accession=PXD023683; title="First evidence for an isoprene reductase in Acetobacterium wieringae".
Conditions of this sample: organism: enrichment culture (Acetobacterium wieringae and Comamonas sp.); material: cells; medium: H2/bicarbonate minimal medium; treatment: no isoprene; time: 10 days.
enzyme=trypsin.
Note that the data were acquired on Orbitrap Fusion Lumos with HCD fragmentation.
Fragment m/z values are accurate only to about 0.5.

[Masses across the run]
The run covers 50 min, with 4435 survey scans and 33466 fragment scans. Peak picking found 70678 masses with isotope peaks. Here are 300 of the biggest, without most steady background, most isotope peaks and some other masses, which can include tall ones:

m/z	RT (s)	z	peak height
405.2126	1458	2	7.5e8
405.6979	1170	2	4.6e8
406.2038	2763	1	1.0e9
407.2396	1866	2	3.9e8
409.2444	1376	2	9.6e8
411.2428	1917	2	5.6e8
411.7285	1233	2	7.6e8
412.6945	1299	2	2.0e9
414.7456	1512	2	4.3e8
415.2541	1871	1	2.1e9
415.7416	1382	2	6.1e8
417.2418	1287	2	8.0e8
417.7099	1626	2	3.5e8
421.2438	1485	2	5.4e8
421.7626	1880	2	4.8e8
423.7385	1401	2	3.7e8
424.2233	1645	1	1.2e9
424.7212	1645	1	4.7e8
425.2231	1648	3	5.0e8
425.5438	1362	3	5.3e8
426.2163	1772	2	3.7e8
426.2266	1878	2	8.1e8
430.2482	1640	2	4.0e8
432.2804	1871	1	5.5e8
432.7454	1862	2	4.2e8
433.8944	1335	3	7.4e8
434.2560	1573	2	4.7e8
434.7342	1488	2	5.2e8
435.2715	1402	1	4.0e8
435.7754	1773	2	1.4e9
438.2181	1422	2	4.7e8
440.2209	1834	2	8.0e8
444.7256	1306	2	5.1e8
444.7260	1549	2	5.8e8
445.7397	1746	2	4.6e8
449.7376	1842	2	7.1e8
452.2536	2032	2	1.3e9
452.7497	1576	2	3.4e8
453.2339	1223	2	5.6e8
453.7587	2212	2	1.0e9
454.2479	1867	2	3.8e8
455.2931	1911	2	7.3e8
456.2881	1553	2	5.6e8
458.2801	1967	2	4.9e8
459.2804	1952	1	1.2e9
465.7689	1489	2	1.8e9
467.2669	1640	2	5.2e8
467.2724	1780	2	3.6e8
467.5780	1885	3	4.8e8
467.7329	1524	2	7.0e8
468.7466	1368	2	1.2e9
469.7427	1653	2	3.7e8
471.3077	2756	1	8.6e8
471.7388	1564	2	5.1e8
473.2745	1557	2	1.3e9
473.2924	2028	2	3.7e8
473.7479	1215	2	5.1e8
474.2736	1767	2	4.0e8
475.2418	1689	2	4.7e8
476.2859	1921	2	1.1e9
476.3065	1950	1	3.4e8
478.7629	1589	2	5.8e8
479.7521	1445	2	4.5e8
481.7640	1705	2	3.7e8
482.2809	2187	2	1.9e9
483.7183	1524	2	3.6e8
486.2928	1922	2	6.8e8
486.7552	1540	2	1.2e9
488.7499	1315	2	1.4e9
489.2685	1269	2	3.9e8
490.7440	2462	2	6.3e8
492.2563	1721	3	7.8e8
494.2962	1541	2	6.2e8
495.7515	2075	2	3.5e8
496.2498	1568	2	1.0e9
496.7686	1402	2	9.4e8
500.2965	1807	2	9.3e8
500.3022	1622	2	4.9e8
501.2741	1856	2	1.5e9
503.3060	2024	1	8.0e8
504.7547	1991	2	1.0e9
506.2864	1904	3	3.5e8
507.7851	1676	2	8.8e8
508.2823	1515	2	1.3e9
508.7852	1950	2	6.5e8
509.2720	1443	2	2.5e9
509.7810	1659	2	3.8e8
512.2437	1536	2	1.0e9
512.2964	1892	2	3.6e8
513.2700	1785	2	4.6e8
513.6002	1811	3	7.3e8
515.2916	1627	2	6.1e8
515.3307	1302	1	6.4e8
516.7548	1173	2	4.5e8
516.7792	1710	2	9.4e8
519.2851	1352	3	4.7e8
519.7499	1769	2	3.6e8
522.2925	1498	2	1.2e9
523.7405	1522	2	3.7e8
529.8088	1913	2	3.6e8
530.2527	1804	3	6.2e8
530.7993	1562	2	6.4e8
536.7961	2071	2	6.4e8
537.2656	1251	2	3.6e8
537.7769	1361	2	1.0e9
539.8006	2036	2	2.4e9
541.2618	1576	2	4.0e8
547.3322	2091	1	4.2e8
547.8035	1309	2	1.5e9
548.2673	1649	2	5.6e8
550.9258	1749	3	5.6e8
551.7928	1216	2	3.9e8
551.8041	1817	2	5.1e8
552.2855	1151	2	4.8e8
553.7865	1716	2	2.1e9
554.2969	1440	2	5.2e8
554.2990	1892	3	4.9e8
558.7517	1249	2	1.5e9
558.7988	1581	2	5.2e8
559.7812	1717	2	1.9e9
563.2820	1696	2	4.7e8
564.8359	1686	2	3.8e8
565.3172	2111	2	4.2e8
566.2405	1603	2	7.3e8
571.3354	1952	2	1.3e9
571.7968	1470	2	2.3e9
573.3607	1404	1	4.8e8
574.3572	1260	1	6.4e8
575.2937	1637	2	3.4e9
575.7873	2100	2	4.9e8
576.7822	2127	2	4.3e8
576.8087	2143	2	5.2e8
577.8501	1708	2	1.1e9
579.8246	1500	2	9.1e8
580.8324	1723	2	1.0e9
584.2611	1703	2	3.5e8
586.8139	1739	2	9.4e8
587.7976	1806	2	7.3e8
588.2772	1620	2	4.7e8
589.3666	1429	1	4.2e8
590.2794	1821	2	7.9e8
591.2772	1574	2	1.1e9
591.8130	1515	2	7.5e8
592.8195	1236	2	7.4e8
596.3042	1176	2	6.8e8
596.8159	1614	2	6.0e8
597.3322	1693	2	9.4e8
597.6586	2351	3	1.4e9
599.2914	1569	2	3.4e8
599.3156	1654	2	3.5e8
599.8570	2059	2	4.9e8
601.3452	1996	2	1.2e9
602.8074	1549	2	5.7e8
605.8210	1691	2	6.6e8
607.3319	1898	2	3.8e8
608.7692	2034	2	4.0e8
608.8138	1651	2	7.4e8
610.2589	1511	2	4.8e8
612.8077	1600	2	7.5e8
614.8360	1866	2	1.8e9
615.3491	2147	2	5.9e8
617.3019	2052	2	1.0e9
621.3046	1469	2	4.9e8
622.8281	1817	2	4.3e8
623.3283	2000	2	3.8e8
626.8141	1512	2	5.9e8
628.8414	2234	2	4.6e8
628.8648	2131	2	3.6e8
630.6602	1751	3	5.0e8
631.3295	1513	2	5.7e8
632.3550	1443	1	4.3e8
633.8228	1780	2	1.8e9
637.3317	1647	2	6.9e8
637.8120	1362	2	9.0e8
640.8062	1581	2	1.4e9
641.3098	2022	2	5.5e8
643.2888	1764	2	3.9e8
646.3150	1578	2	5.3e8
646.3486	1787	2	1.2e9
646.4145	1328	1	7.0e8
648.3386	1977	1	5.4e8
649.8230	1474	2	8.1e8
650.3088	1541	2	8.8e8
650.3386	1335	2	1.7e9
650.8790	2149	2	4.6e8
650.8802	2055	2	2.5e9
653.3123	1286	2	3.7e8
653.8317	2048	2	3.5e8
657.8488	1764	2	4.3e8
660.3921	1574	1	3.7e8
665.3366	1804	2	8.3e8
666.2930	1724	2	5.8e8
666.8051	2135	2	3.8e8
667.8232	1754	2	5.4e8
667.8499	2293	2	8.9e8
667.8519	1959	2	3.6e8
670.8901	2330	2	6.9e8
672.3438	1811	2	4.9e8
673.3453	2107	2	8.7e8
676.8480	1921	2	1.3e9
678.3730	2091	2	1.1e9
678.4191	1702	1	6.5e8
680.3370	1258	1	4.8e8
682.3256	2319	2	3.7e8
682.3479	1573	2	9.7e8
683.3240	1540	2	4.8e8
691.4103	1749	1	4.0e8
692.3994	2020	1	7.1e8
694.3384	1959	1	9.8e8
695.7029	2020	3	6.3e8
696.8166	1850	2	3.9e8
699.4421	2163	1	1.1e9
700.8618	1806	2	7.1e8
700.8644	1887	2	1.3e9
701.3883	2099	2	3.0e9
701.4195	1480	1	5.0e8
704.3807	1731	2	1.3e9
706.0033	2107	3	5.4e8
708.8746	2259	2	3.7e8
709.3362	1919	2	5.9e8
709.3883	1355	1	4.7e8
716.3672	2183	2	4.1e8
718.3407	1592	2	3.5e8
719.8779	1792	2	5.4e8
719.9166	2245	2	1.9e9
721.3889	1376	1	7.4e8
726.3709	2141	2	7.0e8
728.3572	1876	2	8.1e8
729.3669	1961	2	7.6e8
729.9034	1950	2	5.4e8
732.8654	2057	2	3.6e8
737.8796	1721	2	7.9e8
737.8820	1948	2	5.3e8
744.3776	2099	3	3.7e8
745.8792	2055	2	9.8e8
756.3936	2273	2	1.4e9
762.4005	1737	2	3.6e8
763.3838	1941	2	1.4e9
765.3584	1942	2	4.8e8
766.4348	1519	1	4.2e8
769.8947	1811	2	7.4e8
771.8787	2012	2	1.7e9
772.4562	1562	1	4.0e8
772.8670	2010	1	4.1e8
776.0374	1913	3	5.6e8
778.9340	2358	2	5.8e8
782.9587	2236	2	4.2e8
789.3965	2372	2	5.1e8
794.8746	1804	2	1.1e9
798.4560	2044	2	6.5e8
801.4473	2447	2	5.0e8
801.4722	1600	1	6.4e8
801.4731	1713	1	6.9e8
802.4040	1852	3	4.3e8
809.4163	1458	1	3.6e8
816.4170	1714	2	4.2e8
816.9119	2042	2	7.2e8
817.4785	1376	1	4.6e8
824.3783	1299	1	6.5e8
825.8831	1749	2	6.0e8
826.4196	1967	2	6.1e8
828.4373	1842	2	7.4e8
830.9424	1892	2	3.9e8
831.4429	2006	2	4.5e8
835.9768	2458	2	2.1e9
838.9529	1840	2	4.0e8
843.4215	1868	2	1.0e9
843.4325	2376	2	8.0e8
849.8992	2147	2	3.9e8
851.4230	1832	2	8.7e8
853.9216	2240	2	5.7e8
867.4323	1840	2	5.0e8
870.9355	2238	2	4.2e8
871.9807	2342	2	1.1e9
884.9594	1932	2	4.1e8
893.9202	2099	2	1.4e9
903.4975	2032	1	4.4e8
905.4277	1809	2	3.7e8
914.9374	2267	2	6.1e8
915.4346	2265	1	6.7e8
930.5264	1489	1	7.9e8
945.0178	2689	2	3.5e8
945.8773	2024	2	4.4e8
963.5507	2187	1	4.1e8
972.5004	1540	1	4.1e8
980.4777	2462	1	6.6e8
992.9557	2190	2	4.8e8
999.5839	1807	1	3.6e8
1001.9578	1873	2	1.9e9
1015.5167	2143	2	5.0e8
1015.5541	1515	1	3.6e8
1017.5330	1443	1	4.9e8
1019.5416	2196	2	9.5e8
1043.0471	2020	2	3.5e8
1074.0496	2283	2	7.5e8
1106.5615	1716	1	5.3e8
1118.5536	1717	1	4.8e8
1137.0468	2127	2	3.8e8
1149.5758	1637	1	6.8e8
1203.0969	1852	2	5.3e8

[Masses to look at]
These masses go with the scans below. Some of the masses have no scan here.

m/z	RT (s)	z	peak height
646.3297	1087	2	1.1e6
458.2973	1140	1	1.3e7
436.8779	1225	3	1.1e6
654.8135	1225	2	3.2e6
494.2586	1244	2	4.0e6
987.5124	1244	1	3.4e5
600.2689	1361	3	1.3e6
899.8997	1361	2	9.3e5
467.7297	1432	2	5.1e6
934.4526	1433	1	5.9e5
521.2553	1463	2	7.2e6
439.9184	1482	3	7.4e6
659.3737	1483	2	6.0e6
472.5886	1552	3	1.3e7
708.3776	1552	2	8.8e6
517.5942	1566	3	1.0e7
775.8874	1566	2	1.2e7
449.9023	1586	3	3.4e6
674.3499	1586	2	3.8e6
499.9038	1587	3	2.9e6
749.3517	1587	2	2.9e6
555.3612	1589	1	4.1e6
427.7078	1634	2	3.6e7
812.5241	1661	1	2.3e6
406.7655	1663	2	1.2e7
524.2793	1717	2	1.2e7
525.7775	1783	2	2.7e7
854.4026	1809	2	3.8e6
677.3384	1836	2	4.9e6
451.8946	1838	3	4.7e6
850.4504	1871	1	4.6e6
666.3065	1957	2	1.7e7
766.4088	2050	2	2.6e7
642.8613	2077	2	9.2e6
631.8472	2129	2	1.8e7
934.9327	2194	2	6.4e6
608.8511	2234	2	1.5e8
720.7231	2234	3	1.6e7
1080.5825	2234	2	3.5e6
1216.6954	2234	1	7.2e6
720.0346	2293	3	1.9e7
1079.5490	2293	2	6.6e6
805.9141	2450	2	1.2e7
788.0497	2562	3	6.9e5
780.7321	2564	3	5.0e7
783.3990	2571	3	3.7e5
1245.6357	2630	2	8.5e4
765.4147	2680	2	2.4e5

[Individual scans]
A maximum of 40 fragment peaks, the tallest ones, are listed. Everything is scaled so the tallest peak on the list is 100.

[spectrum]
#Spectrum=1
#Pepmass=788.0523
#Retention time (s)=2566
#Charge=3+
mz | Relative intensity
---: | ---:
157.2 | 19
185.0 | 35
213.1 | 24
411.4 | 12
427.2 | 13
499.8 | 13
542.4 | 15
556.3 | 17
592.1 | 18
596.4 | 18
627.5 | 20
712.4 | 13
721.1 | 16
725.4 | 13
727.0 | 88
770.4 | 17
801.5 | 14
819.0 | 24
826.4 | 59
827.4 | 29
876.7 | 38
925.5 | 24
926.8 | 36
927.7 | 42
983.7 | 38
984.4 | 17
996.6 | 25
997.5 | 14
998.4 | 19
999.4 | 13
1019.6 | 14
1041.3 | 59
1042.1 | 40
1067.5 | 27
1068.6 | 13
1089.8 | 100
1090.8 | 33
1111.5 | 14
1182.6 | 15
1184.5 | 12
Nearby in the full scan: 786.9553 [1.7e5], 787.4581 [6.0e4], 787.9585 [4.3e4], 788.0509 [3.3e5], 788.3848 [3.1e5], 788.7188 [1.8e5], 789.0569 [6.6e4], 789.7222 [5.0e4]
Assignment: not identified

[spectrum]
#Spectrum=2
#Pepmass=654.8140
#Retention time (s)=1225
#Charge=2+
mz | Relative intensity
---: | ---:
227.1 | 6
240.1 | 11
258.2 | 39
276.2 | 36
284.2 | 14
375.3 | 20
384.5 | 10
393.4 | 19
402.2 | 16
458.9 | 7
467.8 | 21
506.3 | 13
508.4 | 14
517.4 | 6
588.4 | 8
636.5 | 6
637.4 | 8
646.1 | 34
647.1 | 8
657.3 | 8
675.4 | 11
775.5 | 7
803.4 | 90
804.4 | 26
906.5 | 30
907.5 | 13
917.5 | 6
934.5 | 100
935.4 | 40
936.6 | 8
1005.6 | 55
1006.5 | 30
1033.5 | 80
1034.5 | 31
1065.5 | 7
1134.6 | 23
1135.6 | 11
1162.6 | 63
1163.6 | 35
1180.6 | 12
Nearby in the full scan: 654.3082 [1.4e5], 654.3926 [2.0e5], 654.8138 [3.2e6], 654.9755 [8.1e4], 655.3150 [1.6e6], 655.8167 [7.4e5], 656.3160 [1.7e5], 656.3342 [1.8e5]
Assignment: SREQSSQMVEK
Match probability: 99%
Peak annotations:
227.1: b2-NH3
258.2: y2-H2O
276.2: y2
375.3: y3
393.4: b7-H2O++
402.2: b7++
458.9: b8-H2O++
467.8: b8++
506.3: y4
508.4: b9-H2O++
517.4: b9++
588.4: b5
646.1: p-H2O++
657.3: b6-H2O
675.4: b6
775.5: a7
803.4: b7
804.4: b7 13C
906.5: a8
917.5: b8-NH3
934.5: b8
935.4: b8 13C
1033.5: b9
1034.5: b9 13C
1065.5: y9
1134.6: a10
1162.6: b10
1163.6: b10 13C

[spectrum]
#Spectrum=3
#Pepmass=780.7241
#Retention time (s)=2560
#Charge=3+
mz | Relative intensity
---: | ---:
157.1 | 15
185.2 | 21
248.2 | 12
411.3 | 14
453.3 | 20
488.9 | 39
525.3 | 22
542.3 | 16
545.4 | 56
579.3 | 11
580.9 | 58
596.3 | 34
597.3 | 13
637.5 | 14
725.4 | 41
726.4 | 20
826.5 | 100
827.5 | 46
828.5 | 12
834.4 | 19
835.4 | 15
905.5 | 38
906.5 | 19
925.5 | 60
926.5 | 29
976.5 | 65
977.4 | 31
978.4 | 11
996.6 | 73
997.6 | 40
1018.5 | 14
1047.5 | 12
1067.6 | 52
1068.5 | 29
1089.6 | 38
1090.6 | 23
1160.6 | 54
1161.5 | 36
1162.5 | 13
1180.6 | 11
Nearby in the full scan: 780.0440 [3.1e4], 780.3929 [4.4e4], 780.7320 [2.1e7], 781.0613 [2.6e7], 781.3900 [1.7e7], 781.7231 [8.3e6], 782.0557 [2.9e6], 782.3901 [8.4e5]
Assignment: IAPDLTDYEAALAAVTEANYTK
Match probability: 99%
Peak annotations:
185.2: b2
248.2: y2
411.3: y3
525.3: y4
545.4: b10++
579.3: y5-NH3
580.9: b11++
596.3: y5
597.3: y5 13C
637.5: b12++
725.4: y6
826.5: y7
827.5: y7 13C
925.5: y8
926.5: y8 13C
996.6: y9
997.6: y9 13C
1018.5: b9
1067.6: y10
1068.5: y10 13C
1089.6: b10
1090.6: b10 13C
1160.6: b11
1161.5: b11 13C
1180.6: y11

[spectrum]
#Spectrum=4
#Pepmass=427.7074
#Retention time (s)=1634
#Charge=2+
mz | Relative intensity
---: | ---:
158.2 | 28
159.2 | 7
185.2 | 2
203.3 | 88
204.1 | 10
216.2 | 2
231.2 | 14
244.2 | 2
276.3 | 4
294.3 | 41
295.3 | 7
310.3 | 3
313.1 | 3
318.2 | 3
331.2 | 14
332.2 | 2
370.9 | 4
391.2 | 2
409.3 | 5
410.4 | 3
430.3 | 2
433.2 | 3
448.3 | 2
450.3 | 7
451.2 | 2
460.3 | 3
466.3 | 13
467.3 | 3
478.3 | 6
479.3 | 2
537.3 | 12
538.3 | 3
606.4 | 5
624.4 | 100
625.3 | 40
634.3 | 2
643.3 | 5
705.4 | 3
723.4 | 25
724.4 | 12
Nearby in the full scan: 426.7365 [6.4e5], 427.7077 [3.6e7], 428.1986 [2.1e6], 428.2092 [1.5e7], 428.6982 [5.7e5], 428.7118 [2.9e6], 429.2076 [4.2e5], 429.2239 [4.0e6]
Assignment: MVSAGDFK
Match probability: 99%
Peak annotations:
203.3: a2
231.2: b2
276.3: y2-H2O
294.3: y2
318.2: b3
391.2: y3-H2O
409.3: y3
448.3: y4-H2O
466.3: y4
467.3: y4 13C
537.3: y5
538.3: y5 13C
606.4: y6-H2O
624.4: y6
625.3: y6 13C
705.4: y7-H2O
723.4: y7
724.4: y7 13C

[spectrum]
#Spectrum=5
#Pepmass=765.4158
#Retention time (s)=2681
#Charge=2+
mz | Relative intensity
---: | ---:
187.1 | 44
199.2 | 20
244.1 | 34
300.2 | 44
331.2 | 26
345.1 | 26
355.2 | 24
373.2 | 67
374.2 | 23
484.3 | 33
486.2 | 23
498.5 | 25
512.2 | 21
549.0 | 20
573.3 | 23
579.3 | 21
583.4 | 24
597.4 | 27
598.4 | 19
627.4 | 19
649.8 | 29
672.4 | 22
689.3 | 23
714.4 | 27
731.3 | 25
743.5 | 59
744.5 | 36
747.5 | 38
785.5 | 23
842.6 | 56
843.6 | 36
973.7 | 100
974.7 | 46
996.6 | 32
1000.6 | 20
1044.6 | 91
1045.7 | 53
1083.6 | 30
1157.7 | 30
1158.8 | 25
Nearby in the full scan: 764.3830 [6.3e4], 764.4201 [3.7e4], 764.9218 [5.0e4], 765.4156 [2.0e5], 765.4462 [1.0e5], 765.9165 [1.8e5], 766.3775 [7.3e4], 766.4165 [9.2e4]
Assignment: GEGELAMVAVLEAIK
Match probability: 50%
Other candidates: GEGELAMVAVLEALK, 50%
Peak annotations (first sequence):
187.1: b2
244.1: b3
331.2: y3
345.1: a4
355.2: b4-H2O
373.2: b4
374.2: b4 13C
486.2: b5
573.3: y5
579.3: y11++
672.4: y6 or y13++
743.5: y7
744.5: y7 13C
842.6: y8
843.6: y8 13C
973.7: y9
974.7: y9 13C
1044.6: y10
1045.7: y10 13C
1157.7: y11
1158.8: y11 13C

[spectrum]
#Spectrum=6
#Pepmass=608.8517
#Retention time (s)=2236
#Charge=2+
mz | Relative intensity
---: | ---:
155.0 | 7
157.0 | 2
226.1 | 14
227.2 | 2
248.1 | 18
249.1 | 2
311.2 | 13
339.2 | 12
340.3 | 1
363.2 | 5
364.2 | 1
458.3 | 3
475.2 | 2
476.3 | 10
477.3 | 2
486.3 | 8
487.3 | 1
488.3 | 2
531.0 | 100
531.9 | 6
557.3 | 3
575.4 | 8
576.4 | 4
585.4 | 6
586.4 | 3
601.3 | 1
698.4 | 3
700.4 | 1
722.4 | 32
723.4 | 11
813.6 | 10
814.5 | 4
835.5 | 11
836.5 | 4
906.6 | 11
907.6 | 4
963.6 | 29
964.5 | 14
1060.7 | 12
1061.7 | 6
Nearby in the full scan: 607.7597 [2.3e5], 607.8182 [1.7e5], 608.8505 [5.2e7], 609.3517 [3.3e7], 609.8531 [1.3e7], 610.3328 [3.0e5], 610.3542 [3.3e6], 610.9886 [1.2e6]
Assignment: GVPGAIFVIDTK
Match probability: 99%
Peak annotations:
157.0: b2
226.1: a3
248.1: y2
311.2: b4
363.2: y3
458.3: y4-H2O
476.3: y4
531.0: y10++
557.3: y5-H2O
575.4: y5
722.4: y6
835.5: y7
906.6: y8
907.6: y8 13C
963.6: y9
964.5: y9 13C
1060.7: y10
1061.7: y10 13C

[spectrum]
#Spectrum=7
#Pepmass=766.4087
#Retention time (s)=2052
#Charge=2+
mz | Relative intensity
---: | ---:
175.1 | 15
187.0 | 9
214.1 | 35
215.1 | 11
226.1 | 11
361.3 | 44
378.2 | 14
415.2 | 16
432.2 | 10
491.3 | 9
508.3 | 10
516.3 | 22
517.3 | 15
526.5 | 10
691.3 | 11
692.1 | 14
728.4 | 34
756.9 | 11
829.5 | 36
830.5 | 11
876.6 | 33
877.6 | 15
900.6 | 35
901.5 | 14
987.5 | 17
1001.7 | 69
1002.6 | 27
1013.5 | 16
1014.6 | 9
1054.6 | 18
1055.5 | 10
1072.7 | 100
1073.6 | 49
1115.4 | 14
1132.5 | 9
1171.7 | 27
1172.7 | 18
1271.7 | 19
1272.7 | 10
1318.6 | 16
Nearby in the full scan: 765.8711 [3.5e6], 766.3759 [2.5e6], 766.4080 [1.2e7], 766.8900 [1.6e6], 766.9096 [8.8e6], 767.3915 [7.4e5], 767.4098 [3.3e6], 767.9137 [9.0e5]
Assignment: VNFVATATPDIVER
Match probability: 99%
Peak annotations:
175.1: y1
214.1: b2
361.3: b3
415.2: y7++
432.2: a4
516.3: y4
728.4: y6
829.5: y7
830.5: y7 13C
900.6: y8
1001.7: y9
1002.6: y9 13C
1054.6: y10-H2O
1055.5: y10-H2O 13C
1072.7: y10
1073.6: y10 13C
1171.7: y11
1172.7: y11 13C
1318.6: y12

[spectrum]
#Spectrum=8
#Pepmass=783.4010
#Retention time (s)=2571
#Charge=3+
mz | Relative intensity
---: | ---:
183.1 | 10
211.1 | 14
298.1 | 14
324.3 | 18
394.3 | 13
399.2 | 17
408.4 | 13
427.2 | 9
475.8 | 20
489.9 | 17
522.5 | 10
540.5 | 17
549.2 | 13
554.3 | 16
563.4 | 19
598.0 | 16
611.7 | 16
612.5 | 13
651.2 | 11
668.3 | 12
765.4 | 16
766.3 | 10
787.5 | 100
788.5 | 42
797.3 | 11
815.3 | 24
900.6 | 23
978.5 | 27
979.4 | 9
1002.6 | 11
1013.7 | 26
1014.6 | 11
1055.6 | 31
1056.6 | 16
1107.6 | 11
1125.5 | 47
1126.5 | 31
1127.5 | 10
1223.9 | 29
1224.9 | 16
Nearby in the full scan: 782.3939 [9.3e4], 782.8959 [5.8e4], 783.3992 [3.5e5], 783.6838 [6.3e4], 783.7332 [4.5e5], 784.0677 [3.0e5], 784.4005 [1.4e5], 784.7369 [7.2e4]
Assignment: ETGHENM(+15.99)YFPLLIPESLLTK
Match probability: 90%
Peak annotations:
394.3: y7++
408.4: b7++
489.9: b8++
554.3: b5
563.4: b9++
611.7: b10++
651.2: b6-NH3
668.3: b6
787.5: y7
788.5: y7 13C
797.3: b7-H2O
815.3: b7
900.6: y8
978.5: b8
979.4: b8 13C
1013.7: y9
1014.6: y9 13C
1125.5: b9
1126.5: b9 13C
1223.9: y11
1224.9: y11 13C

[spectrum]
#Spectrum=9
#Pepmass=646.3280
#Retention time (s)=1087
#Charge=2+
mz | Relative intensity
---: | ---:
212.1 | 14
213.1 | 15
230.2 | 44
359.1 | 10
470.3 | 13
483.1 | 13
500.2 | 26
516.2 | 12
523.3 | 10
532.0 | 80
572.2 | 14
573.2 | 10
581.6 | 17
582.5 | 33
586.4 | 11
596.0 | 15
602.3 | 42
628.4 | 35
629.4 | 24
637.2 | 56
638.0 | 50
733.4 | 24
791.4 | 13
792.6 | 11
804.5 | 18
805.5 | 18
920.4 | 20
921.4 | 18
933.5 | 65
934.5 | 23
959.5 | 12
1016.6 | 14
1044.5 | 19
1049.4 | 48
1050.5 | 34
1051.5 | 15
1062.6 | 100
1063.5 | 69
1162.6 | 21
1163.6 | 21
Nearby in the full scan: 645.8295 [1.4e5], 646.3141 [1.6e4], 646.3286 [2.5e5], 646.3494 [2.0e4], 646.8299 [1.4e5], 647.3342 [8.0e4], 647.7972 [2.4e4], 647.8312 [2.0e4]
Assignment: TKEEAEETARK
Match probability: 99%
Peak annotations:
212.1: b2-H2O
213.1: b2-NH3
230.2: b2
359.1: b3
470.3: b4-H2O
532.0: y9++
586.4: y5-H2O
596.0: y10++
637.2: p-H2O++
733.4: y6
804.5: y7
933.5: y8
934.5: y8 13C
1044.5: y9-H2O
1062.6: y9
1063.5: y9 13C

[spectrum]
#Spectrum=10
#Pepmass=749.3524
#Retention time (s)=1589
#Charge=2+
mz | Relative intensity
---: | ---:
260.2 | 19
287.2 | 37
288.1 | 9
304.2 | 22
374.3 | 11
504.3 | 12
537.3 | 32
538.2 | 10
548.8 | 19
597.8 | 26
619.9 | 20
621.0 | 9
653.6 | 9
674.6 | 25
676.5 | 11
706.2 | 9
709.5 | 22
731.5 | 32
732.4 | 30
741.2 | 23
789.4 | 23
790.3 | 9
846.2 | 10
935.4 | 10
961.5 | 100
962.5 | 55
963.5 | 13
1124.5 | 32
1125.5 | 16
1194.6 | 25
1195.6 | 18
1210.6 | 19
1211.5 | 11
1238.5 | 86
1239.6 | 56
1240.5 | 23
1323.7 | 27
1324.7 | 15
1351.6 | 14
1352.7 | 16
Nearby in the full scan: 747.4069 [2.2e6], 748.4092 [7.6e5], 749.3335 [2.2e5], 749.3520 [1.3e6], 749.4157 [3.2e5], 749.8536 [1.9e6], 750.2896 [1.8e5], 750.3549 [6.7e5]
Assignment: FRPGTDDGDYNIK
Match probability: 99%
Peak annotations:
260.2: y2
287.2: b2-NH3
304.2: b2
374.3: y3
537.3: y4
538.2: y4 13C
597.8: y11++
619.9: b11++
709.5: y6
789.4: b7
790.3: b7 13C
961.5: b9
962.5: b9 13C
1124.5: b10
1125.5: b10 13C
1194.6: y11
1195.6: y11 13C
1238.5: b11
1239.6: b11 13C
1323.7: a12
1351.6: b12

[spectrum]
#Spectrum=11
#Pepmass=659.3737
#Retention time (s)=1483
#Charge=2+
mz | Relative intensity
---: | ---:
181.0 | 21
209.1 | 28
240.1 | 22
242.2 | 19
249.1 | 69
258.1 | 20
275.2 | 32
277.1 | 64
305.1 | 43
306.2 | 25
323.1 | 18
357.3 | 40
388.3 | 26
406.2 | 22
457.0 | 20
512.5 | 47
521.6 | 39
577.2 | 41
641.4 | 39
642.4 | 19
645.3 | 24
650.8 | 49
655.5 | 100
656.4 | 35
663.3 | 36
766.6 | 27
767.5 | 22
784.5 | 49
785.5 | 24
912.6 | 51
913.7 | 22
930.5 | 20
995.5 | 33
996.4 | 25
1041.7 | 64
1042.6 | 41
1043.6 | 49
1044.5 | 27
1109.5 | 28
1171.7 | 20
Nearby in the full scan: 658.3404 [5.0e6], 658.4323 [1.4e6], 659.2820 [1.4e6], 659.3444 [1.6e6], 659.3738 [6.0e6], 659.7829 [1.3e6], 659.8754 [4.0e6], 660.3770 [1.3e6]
Assignment: FEEKEPVALKK
Match probability: 99%
Peak annotations:
249.1: a2
258.1: y2-NH3
275.2: y2
277.1: b2
388.3: y3
406.2: b3
457.0: y8++
521.6: y9++
645.3: b5-H2O
650.8: p-H2O++
655.5: y6
656.4: y6 13C
663.3: b5
766.6: y7-H2O
784.5: y7
785.5: y7 13C
912.6: y8
913.7: y8 13C
930.5: b8
1041.7: y9
1042.6: y9 13C
1043.6: b9
1044.5: b9 13C
1171.7: b10

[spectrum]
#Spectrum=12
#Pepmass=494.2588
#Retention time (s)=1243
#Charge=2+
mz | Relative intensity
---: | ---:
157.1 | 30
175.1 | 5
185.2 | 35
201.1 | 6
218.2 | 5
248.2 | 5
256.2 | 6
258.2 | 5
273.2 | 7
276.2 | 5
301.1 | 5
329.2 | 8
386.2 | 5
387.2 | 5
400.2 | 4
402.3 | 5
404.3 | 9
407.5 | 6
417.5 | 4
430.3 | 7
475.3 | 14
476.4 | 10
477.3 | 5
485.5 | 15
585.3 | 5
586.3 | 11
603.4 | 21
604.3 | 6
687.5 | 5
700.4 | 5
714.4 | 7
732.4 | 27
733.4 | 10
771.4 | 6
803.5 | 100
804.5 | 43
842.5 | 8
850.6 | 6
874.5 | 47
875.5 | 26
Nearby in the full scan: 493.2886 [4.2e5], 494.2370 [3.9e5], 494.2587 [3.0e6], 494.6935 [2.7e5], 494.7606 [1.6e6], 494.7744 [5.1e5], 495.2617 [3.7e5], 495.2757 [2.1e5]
Assignment: LAAEQAQEK
Match probability: 99%
Peak annotations:
157.1: a2
185.2: b2
256.2: b3
258.2: y2-H2O
276.2: y2
386.2: y3-H2O
387.2: y3-NH3
402.3: y7++
404.3: y3
475.3: y4
485.5: p-H2O++
585.3: y5-H2O
586.3: y5-NH3
603.4: y5
604.3: y5 13C
714.4: y6-H2O
732.4: y6
733.4: y6 13C
803.5: y7
804.5: y7 13C
874.5: y8
875.5: y8 13C

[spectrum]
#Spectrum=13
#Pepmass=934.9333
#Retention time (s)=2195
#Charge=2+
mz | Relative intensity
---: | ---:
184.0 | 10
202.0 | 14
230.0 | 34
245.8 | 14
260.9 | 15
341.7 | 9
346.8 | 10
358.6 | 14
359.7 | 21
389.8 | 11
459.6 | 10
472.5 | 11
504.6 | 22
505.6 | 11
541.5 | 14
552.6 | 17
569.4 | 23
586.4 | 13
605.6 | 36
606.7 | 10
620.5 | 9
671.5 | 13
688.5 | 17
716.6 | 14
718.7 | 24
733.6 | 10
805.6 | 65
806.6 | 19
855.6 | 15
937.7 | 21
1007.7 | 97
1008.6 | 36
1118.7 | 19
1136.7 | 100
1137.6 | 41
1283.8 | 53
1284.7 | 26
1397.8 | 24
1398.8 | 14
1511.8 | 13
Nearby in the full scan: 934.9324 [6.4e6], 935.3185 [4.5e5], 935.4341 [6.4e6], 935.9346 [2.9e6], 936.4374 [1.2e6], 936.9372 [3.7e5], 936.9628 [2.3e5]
Assignment: LDENNFEAMSLTDEIK
Match probability: 99%
Peak annotations:
472.5: b4
504.6: y4 or y9++
569.4: b5-NH3
586.4: b5
605.6: y5
606.7: y5 13C
716.6: b6-NH3
718.7: y6
733.6: b6
805.6: y7
806.6: y7 13C
1007.7: y9
1008.6: y9 13C
1118.7: y10-H2O
1136.7: y10
1137.6: y10 13C
1283.8: y11
1284.7: y11 13C
1397.8: y12
1398.8: y12 13C
1511.8: y13

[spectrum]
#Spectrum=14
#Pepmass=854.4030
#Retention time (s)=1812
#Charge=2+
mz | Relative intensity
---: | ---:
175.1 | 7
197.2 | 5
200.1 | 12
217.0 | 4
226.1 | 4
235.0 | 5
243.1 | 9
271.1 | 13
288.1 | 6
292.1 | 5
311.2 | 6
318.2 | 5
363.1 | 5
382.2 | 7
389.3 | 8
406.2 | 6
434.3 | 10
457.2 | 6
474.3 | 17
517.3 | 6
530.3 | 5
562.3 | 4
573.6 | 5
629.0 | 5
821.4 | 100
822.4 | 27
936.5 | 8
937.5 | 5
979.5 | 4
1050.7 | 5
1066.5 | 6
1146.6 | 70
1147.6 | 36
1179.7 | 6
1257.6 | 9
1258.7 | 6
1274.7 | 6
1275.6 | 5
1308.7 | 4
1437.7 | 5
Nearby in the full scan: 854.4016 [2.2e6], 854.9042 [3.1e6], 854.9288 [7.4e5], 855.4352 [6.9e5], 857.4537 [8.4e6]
Assignment: AGAAYQPLDPSYPSDR
Match probability: 99%
Peak annotations:
175.1: y1
200.1: b3
243.1: a4
271.1: b4
406.2: a5
434.3: b5
457.2: y4-NH3
474.3: y4
562.3: b6
629.0: y11-H2O++
821.4: y7
822.4: y7 13C
936.5: y8
937.5: y8 13C
1146.6: y10
1147.6: y10 13C
1257.6: y11-NH3
1258.7: y11-NH3 13C
1274.7: y11
1275.6: y11 13C
1437.7: y12

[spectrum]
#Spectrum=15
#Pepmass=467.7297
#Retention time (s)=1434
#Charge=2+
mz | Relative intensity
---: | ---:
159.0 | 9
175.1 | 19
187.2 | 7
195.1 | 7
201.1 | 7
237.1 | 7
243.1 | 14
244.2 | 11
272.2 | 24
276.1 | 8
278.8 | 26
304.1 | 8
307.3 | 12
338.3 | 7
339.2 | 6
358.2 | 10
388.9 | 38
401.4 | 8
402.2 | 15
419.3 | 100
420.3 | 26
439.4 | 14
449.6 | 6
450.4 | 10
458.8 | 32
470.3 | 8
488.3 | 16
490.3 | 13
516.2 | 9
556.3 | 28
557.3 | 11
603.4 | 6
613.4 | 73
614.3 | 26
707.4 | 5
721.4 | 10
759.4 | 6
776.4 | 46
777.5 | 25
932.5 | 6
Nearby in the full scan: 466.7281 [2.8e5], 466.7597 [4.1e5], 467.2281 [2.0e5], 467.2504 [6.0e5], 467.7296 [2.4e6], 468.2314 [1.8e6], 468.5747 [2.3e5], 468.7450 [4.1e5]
Assignment: GTYGHPFR
Match probability: 99%
Peak annotations:
159.0: b2
175.1: y1
278.8: y4++
304.1: b3-H2O
307.3: y5++ or b6++
388.9: y6++
402.2: y3-NH3
419.3: y3
420.3: y3 13C
439.4: y7++
458.8: p-H2O++
488.3: a5
516.2: b5
556.3: y4
557.3: y4 13C
613.4: y5
614.3: y5 13C
759.4: y6-NH3
776.4: y6
777.5: y6 13C

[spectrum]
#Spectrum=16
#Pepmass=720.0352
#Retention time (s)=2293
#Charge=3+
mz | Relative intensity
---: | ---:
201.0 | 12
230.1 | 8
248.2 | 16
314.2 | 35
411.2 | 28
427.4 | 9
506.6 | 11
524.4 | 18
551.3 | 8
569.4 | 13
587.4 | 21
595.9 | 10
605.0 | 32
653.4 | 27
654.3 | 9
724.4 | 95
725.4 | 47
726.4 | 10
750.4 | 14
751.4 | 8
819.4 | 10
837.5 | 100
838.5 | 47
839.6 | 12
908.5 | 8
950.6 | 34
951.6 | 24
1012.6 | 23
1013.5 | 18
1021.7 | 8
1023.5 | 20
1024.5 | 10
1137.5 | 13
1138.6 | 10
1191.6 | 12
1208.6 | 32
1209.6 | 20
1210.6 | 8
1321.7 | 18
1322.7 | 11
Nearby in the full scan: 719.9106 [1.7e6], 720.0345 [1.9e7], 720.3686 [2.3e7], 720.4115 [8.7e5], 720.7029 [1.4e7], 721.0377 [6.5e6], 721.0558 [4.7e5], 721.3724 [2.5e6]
Assignment: DKTEIYSADNALIAELYTK
Match probability: 99%
Peak annotations:
230.1: y2-H2O
248.2: y2
411.2: y3
524.4: y4
569.4: b10++ or b5-H2O
587.4: b5
595.9: b11-H2O++
605.0: b11++
653.4: y5
654.3: y5 13C
724.4: y6
725.4: y6 13C
750.4: b6
751.4: b6 13C
819.4: b7-H2O or y7-H2O
837.5: y7
838.5: y7 13C
908.5: b8
950.6: y8
951.6: y8 13C
1021.7: y9
1023.5: b9
1024.5: b9 13C
1137.5: b10
1138.6: b10 13C
1208.6: b11
1209.6: b11 13C
1321.7: b12 or y12

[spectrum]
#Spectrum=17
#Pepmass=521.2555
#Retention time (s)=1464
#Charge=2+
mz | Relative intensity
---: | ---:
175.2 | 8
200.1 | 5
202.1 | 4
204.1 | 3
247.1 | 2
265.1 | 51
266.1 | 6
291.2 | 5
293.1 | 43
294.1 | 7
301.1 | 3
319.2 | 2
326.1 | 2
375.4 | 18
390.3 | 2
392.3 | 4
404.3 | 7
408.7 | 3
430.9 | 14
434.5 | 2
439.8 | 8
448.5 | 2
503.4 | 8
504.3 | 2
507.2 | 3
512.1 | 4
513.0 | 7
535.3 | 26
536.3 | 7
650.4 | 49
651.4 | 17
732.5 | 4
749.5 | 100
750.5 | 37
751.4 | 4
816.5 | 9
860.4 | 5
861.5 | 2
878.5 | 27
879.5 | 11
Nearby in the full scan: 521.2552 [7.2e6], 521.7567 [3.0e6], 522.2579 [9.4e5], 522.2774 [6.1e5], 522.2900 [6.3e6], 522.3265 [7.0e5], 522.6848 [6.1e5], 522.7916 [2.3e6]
Assignment: YEVDMTKR
Match probability: 99%
Peak annotations:
175.2: y1
265.1: a2
293.1: b2
375.4: y6++
392.3: b3
404.3: y3
430.9: y7-H2O++
439.8: y7++
507.2: b4
535.3: y4
536.3: y4 13C
650.4: y5
651.4: y5 13C
732.5: y6-NH3
749.5: y6
750.5: y6 13C
860.4: y7-H2O
878.5: y7
879.5: y7 13C

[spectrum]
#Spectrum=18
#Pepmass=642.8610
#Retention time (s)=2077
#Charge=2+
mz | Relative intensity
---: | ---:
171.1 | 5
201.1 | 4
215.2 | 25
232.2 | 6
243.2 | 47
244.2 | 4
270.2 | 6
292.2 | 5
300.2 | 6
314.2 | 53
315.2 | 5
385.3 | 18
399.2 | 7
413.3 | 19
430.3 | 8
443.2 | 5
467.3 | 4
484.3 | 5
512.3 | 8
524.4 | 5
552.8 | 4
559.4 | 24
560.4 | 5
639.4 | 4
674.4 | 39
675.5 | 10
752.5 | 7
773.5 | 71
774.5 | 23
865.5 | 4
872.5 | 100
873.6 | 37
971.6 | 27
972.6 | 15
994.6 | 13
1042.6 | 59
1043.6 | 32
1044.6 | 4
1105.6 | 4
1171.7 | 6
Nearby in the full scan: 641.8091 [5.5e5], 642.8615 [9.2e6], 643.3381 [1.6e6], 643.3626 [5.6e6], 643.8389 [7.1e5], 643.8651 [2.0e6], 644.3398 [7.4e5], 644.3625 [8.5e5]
Assignment: LEAVVVDEVVGR
Match probability: 99%
Peak annotations:
215.2: a2 or y2-NH3
232.2: y2
243.2: b2
314.2: b3
385.3: a4
413.3: b4
430.3: y4
484.3: a5
512.3: b5
559.4: y5
560.4: y5 13C
674.4: y6
675.5: y6 13C
773.5: y7
774.5: y7 13C
872.5: y8
873.6: y8 13C
971.6: y9
972.6: y9 13C
1042.6: y10
1043.6: y10 13C
1171.7: y11

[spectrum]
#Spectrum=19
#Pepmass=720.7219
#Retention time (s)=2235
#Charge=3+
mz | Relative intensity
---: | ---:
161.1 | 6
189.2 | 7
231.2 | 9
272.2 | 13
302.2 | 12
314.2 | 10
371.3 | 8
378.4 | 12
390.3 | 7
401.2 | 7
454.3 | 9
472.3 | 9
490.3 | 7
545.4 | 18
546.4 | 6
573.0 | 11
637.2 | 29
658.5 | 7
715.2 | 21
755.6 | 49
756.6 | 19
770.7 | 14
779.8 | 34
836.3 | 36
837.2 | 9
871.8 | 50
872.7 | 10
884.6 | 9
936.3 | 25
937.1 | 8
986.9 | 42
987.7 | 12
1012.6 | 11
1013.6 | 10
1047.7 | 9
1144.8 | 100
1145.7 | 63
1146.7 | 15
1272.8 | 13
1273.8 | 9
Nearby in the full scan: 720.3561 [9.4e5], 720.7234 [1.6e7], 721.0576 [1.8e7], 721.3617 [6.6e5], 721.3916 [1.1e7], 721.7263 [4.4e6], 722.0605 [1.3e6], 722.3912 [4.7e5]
Assignment: STTEAIQ(+0.98)GVKPYEPLSLLGR
Match probability: 90%
Peak annotations:
161.1: a2
189.2: b2
272.2: b3-H2O
302.2: b6++
378.4: y7++
401.2: b4-H2O
472.3: b5-H2O
490.3: b5
545.4: y5
546.4: y5 13C
573.0: y10++
637.2: y11++
658.5: y6
755.6: y7
756.6: y7 13C
770.7: y14-H2O++
779.8: y14++
836.3: y15++
871.8: y16++
884.6: y8
936.3: y17++
986.9: y18++
1047.7: y9
1144.8: y10
1145.7: y10 13C
1272.8: y11
1273.8: y11 13C

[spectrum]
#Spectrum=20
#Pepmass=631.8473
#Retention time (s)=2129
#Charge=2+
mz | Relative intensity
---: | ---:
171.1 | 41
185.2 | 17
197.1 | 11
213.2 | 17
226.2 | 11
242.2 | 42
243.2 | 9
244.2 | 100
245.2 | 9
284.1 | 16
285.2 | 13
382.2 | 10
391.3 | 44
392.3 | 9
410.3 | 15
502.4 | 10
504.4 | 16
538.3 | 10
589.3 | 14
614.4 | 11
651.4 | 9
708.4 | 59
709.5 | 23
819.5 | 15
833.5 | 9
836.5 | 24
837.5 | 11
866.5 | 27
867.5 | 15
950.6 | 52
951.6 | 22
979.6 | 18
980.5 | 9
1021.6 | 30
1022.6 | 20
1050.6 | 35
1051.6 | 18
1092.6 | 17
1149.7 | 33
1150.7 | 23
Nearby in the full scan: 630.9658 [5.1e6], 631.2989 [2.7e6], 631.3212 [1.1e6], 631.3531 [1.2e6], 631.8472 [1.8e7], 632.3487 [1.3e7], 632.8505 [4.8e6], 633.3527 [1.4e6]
Assignment: LGAANQGFLFPK
Match probability: 99%
Peak annotations:
171.1: b2
226.2: y2-H2O
242.2: b3
244.2: y2
391.3: y3
392.3: y3 13C
410.3: b5-NH3
504.4: y4
538.3: b6-NH3
651.4: y5
708.4: y6
709.5: y6 13C
819.5: y7-NH3
836.5: y7
837.5: y7 13C
950.6: y8
951.6: y8 13C
1021.6: y9
1022.6: y9 13C
1092.6: y10
1149.7: y11
1150.7: y11 13C

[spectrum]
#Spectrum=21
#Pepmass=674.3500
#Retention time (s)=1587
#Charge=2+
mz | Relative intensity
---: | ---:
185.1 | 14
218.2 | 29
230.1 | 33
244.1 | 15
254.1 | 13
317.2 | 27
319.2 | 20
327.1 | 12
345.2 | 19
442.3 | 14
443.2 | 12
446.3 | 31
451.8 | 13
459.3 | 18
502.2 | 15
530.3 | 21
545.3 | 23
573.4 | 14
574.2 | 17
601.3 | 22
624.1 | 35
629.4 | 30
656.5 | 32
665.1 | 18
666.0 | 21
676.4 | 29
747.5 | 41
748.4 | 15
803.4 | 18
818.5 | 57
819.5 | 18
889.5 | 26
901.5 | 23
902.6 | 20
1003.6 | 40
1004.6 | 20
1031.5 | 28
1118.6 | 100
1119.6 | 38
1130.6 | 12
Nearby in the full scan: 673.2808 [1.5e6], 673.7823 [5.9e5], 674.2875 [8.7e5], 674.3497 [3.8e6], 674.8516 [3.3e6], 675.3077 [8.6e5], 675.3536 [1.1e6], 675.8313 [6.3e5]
Assignment: TKDNAAAMVEVAK
Match probability: 99%
Peak annotations:
218.2: y2
230.1: b2
317.2: y3 or a3
327.1: b3-H2O
345.2: b3
442.3: b4-NH3
446.3: y4
451.8: b9++
459.3: b4
502.2: a5 or y10++
530.3: b5
545.3: y5
573.4: a6
601.3: b6
624.1: y12++
676.4: y6
747.5: y7
748.4: y7 13C
803.4: b8
818.5: y8
819.5: y8 13C
889.5: y9
1003.6: y10
1004.6: y10 13C
1031.5: b10
1118.6: y11
1119.6: y11 13C
1130.6: b11

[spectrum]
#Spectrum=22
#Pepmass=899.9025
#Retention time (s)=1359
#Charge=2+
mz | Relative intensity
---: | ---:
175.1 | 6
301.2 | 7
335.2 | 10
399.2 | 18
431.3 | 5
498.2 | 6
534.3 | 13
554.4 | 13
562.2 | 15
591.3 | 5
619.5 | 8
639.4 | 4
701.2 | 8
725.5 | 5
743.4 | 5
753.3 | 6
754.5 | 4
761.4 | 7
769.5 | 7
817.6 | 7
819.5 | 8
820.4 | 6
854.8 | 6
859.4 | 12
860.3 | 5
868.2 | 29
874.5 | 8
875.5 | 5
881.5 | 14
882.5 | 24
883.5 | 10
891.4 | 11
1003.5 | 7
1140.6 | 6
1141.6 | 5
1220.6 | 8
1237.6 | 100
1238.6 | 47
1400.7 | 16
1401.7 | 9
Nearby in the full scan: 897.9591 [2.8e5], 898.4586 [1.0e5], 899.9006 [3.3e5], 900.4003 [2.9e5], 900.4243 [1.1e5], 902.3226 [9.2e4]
Assignment: M(+15.99)NHYPHELSGGEQQR
Match probability: 99%
Peak annotations:
175.1: y1
399.2: b3
431.3: y3
534.3: a4
554.4: b9-H2O++
562.2: b4
619.5: y11++
701.2: y12++
743.4: y7-H2O
761.4: y7
769.5: y13++
817.6: y14-H2O++
874.5: y8
875.5: y8 13C
1003.5: y9
1140.6: y10
1141.6: y10 13C
1220.6: y11-NH3
1237.6: y11
1238.6: y11 13C
1400.7: y12
1401.7: y12 13C

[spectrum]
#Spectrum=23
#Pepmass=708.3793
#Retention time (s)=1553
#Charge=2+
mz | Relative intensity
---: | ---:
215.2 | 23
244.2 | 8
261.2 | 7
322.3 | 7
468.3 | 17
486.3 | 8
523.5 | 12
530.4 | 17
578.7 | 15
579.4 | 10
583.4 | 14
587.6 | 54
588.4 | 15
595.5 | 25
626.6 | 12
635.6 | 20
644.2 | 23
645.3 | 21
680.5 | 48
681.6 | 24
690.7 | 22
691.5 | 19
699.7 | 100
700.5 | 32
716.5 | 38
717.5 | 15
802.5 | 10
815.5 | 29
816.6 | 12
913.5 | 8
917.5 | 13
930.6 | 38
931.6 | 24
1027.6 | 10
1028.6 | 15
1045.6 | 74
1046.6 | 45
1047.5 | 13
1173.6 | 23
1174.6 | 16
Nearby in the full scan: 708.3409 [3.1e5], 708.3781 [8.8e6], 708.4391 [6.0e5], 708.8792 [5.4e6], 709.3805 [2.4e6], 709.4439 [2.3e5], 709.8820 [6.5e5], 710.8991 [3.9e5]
Assignment: ELKDDVADRLNK
Match probability: 99%
Peak annotations:
215.2: a2
244.2: y2-NH3
261.2: y2
468.3: b4-H2O
486.3: b4
523.5: y9++
530.4: y4
583.4: b5-H2O
587.6: y10++
644.2: y11++
699.7: p-H2O++
716.5: y6
717.5: y6 13C
815.5: y7
816.6: y7 13C
913.5: y8-NH3
930.6: y8
931.6: y8 13C
1027.6: y9-H2O
1028.6: y9-NH3
1045.6: y9
1046.6: y9 13C
1173.6: y10
1174.6: y10 13C

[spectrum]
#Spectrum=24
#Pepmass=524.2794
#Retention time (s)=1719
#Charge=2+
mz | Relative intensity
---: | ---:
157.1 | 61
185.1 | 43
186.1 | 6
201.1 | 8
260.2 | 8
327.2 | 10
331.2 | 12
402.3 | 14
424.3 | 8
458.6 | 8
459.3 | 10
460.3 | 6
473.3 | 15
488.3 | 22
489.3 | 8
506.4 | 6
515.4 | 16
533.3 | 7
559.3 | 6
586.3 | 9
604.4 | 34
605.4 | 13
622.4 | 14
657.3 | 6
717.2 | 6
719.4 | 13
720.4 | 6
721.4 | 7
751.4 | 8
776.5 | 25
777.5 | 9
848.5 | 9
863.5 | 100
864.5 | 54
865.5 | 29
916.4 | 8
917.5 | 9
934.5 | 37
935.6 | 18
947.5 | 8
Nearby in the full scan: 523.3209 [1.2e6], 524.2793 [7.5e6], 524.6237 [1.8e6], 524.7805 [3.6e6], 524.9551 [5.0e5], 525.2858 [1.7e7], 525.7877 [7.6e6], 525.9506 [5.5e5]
Assignment: LASGDMAAAIK
Match probability: 99%
Peak annotations:
157.1: a2
185.1: b2
260.2: y2
331.2: y3
402.3: y4
473.3: y5
515.4: p-H2O++
604.4: y6
605.4: y6 13C
717.2: b8
719.4: y7
720.4: y7 13C
776.5: y8
777.5: y8 13C
863.5: y9
864.5: y9 13C
916.4: y10-H2O
917.5: y10-NH3
934.5: y10
935.6: y10 13C

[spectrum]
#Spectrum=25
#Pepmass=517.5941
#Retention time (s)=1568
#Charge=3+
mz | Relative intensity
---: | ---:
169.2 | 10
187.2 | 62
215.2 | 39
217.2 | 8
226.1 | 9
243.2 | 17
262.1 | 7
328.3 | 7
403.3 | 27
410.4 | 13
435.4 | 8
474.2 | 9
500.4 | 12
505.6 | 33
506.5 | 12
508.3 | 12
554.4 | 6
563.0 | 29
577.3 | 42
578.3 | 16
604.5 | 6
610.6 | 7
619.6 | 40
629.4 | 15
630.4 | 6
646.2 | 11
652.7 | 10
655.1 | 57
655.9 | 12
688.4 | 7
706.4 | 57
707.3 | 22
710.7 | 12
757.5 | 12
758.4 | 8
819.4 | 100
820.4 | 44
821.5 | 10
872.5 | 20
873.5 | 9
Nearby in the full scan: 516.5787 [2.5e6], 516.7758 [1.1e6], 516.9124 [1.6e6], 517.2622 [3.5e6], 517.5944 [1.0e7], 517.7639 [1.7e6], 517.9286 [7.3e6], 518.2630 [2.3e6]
Assignment: NQALDHDQLINNR
Match probability: 99%
Peak annotations:
215.2: a2
226.1: b2-NH3
243.2: b2
403.3: y3
505.6: y8++
563.0: y9++
610.6: y10-H2O++
619.6: y10++
629.4: y5
630.4: y5 13C
655.1: y11++
757.5: y6
872.5: y7
873.5: y7 13C

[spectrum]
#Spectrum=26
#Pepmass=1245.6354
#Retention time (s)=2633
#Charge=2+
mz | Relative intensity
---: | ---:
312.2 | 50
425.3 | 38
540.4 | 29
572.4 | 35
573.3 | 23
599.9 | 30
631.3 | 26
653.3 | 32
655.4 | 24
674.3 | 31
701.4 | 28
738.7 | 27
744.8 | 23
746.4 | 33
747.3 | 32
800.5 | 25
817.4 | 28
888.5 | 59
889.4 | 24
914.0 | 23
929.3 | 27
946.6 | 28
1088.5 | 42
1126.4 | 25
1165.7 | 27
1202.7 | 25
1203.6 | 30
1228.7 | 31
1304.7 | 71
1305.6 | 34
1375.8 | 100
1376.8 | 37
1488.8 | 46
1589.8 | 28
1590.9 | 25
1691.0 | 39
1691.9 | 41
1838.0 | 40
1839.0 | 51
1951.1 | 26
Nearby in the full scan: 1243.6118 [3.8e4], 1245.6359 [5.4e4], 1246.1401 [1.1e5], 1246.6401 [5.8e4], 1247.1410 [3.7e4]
Assignment: VEPDVIFTTLATDTVAADELQNK
Match probability: 99%
Peak annotations:
540.4: b5
631.3: y5
653.3: b6
744.8: y14++
746.4: y6
800.5: b7
817.4: y7
888.5: y8
889.4: y8 13C
1088.5: y10
1203.6: y11
1304.7: y12
1305.6: y12 13C
1375.8: y13
1376.8: y13 13C
1488.8: y14
1589.8: y15
1590.9: y15 13C
1691.0: y16
1691.9: y16 13C
1838.0: y17
1839.0: y17 13C
1951.1: y18

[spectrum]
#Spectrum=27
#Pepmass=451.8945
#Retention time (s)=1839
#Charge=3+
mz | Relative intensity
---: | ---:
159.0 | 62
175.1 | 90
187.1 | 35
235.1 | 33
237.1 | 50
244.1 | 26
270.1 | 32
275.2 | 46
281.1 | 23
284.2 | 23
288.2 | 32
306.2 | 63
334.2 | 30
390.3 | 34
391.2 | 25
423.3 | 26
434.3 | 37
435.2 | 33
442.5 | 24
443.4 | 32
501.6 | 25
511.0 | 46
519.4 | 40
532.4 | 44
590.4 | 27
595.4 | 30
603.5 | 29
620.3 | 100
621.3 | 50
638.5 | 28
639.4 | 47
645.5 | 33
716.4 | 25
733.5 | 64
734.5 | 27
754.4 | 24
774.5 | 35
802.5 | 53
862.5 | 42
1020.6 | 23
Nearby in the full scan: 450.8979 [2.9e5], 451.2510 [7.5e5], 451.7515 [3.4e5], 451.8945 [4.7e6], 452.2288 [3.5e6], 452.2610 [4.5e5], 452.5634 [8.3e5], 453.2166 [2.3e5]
Assignment: FWGTELTEDKK
Match probability: 99%
Peak annotations:
159.0: W immonium
275.2: y2
288.2: y7+++
306.2: a2
334.2: b2
390.3: y3
511.0: y9++
519.4: y4
595.4: b10-H2O++ or y10-NH3++
620.3: y5
716.4: y6-NH3 or b6-H2O
733.5: y6
734.5: y6 13C
862.5: y7
1020.6: y9

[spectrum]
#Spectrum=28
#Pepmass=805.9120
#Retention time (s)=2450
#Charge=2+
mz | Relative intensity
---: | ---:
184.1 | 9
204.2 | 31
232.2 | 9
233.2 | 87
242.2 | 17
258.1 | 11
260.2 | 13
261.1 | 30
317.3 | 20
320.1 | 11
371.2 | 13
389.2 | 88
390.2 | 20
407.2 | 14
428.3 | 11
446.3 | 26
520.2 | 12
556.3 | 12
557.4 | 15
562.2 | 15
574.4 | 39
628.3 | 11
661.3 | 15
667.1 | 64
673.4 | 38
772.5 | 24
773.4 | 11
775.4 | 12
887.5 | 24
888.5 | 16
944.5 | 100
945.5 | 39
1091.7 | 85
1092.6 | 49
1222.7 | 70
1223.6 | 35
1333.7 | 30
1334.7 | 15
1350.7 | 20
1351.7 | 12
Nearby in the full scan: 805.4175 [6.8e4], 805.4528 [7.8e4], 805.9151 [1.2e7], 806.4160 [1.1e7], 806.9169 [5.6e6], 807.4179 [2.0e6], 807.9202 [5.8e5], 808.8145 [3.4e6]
Assignment: FIQMFGDVVQEIGK
Match probability: 99%
Peak annotations:
204.2: y2
233.2: a2
261.1: b2
317.3: y3
371.2: b3-H2O
389.2: b3
390.2: b3 13C
428.3: y4-H2O
446.3: y4
520.2: b4
556.3: y5-H2O
557.4: y5-NH3
574.4: y5
667.1: y12-H2O++
673.4: y6
772.5: y7
773.4: y7 13C
887.5: y8
888.5: y8 13C
944.5: y9
945.5: y9 13C
1091.7: y10
1092.6: y10 13C
1222.7: y11
1223.6: y11 13C
1333.7: y12-NH3
1334.7: y12-NH3 13C
1350.7: y12
1351.7: y12 13C

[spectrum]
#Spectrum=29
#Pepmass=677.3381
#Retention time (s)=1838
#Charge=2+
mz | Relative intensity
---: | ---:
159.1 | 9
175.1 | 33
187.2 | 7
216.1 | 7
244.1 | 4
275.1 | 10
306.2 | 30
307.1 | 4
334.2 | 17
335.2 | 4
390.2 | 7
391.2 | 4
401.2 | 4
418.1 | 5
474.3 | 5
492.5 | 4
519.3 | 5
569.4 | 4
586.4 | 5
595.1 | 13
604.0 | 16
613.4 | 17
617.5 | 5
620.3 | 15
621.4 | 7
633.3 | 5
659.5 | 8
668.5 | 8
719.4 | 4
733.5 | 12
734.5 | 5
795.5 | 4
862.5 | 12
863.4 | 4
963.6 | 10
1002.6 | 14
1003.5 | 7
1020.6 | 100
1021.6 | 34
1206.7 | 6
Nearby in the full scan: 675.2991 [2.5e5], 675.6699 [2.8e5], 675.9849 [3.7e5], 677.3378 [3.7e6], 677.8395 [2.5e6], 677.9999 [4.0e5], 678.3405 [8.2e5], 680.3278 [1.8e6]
Same neutral mass as scan 27, in a different charge state and at about the same time. Shared peaks include that scan's b2, y2, y3, y4, y5, y6, y7 and y9.
Assignment: FWGTELTEDKK
Match probability: 99%
Peak annotations:
159.1: W immonium
275.1: y2
306.2: a2
334.2: b2
390.2: y3
391.2: b3
474.3: b4-H2O
492.5: b4
519.3: y4
604.0: y10++
620.3: y5
668.5: p-H2O++
733.5: y6
862.5: y7
863.4: y7 13C
963.6: y8
1002.6: y9-H2O
1020.6: y9
1021.6: y9 13C
1206.7: y10

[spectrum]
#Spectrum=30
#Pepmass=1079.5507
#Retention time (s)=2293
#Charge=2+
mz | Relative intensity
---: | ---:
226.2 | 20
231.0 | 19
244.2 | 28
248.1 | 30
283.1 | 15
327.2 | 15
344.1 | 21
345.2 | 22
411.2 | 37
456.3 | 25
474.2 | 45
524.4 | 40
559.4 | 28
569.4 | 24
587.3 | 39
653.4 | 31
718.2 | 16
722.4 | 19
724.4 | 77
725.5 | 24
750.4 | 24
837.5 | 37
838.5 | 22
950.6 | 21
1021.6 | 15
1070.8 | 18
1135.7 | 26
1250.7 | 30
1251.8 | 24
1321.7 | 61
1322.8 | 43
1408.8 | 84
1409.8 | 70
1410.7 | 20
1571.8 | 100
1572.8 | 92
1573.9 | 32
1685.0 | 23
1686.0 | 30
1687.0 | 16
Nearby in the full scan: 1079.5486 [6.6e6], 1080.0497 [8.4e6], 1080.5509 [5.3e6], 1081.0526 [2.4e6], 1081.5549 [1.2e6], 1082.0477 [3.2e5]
Same neutral mass as scan 16, in a different charge state and at about the same time. Recurring here: that scan's y2, y3, y4, y5, y6, y7, y8 and y9.
Assignment: DKTEIYSADNALIAELYTK
Match probability: 99%
Peak annotations:
226.2: b2-H2O
244.2: b2
248.1: y2
327.2: b3-H2O
345.2: b3
411.2: y3
456.3: b4-H2O
474.2: b4
524.4: y4
559.4: a5
569.4: b5-H2O
587.3: b5
653.4: y5
718.2: b13++
722.4: a6
724.4: y6
725.5: y6 13C
750.4: b6
837.5: y7
838.5: y7 13C
950.6: y8
1021.6: y9
1070.8: p-H2O++
1135.7: y10
1250.7: y11
1251.8: y11 13C
1321.7: y12
1322.8: y12 13C
1408.8: y13
1409.8: y13 13C
1571.8: y14
1572.8: y14 13C
1685.0: y15

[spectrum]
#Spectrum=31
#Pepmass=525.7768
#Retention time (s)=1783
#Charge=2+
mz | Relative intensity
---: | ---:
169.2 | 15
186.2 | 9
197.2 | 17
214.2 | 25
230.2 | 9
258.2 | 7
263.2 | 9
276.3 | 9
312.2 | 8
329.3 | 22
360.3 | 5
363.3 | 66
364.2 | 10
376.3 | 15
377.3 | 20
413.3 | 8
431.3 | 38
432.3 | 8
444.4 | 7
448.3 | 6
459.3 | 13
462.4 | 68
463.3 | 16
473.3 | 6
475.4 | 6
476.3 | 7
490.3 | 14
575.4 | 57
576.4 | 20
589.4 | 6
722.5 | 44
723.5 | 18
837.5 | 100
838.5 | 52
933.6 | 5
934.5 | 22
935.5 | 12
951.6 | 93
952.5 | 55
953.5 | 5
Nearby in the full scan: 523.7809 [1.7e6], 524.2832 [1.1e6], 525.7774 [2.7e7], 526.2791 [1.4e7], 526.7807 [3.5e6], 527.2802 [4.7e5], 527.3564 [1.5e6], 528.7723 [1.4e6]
Assignment: VNDFIVSEK
Match probability: 99%
Peak annotations:
186.2: a2
197.2: b2-NH3
214.2: b2
258.2: y2-H2O
276.3: y2
312.2: b3-NH3
329.3: b3
363.3: y3
364.2: y3 13C
444.4: y4-H2O
448.3: a4
459.3: b4-NH3
462.4: y4
463.3: y4 13C
476.3: b4
575.4: y5
576.4: y5 13C
589.4: b5
722.5: y6
723.5: y6 13C
837.5: y7
838.5: y7 13C
933.6: y8-H2O
934.5: y8-NH3
935.5: y8-NH3 13C
951.6: y8
952.5: y8 13C

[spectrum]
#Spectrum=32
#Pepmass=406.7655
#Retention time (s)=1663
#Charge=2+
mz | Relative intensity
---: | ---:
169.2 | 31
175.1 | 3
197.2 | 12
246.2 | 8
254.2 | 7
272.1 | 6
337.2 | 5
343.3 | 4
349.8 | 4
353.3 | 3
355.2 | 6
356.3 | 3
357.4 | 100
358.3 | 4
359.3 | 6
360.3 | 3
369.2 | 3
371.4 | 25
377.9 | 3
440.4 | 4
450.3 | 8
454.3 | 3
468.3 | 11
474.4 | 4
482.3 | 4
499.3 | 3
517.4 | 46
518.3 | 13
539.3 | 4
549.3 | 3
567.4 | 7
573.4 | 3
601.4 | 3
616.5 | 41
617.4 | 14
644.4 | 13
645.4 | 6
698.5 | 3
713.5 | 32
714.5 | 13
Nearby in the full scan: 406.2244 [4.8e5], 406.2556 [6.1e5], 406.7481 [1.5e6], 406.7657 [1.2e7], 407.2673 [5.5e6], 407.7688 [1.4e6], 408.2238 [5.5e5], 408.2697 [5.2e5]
Assignment: VPVGTIVK
Match probability: 99%
Peak annotations:
169.2: a2
197.2: b2
246.2: y2
353.3: b4
357.4: y7++
359.3: y3
454.3: b5
499.3: y5-H2O
517.4: y5
518.3: y5 13C
549.3: b6-H2O
567.4: b6
616.5: y6
617.4: y6 13C
713.5: y7
714.5: y7 13C

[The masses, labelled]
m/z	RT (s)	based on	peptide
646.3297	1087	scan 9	TKEEAEETARK
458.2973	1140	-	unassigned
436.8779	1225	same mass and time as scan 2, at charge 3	SREQSSQMVEK
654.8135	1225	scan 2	SREQSSQMVEK
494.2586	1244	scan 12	LAAEQAQEK
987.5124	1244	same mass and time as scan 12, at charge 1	LAAEQAQEK
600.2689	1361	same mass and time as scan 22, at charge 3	M(+15.99)NHYPHELSGGEQQR
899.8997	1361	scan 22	M(+15.99)NHYPHELSGGEQQR
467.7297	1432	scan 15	GTYGHPFR
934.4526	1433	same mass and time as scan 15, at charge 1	GTYGHPFR
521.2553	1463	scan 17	YEVDMTKR
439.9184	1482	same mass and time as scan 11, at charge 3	FEEKEPVALKK
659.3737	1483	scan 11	FEEKEPVALKK
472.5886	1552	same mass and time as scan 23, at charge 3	ELKDDVADRLNK
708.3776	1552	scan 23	ELKDDVADRLNK
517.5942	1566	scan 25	NQALDHDQLINNR
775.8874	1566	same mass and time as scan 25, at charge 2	NQALDHDQLINNR
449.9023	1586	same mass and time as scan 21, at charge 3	TKDNAAAMVEVAK
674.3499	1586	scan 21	TKDNAAAMVEVAK
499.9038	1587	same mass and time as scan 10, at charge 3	FRPGTDDGDYNIK
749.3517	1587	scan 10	FRPGTDDGDYNIK
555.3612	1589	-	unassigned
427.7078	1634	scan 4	MVSAGDFK
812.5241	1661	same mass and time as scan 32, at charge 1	VPVGTIVK
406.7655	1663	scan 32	VPVGTIVK
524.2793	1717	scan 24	LASGDMAAAIK
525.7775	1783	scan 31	VNDFIVSEK
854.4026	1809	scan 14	AGAAYQPLDPSYPSDR
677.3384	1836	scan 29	FWGTELTEDKK
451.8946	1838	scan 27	FWGTELTEDKK
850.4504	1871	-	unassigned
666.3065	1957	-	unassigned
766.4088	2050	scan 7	VNFVATATPDIVER
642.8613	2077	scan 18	LEAVVVDEVVGR
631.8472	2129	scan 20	LGAANQGFLFPK
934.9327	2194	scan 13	LDENNFEAMSLTDEIK
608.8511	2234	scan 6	GVPGAIFVIDTK
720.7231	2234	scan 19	STTEAIQ(+0.98)GVKPYEPLSLLGR
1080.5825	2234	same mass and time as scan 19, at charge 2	STTEAIQ(+0.98)GVKPYEPLSLLGR
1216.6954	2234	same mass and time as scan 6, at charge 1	GVPGAIFVIDTK
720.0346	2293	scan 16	DKTEIYSADNALIAELYTK
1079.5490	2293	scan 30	DKTEIYSADNALIAELYTK
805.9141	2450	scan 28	FIQMFGDVVQEIGK
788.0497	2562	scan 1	unassigned
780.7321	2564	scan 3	IAPDLTDYEAALAAVTEANYTK
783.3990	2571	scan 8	ETGHENM(+15.99)YFPLLIPESLLTK
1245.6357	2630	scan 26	VEPDVIFTTLATDTVAADELQNK
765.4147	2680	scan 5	GEGELAMVAVLEAIK (I or L uncertain)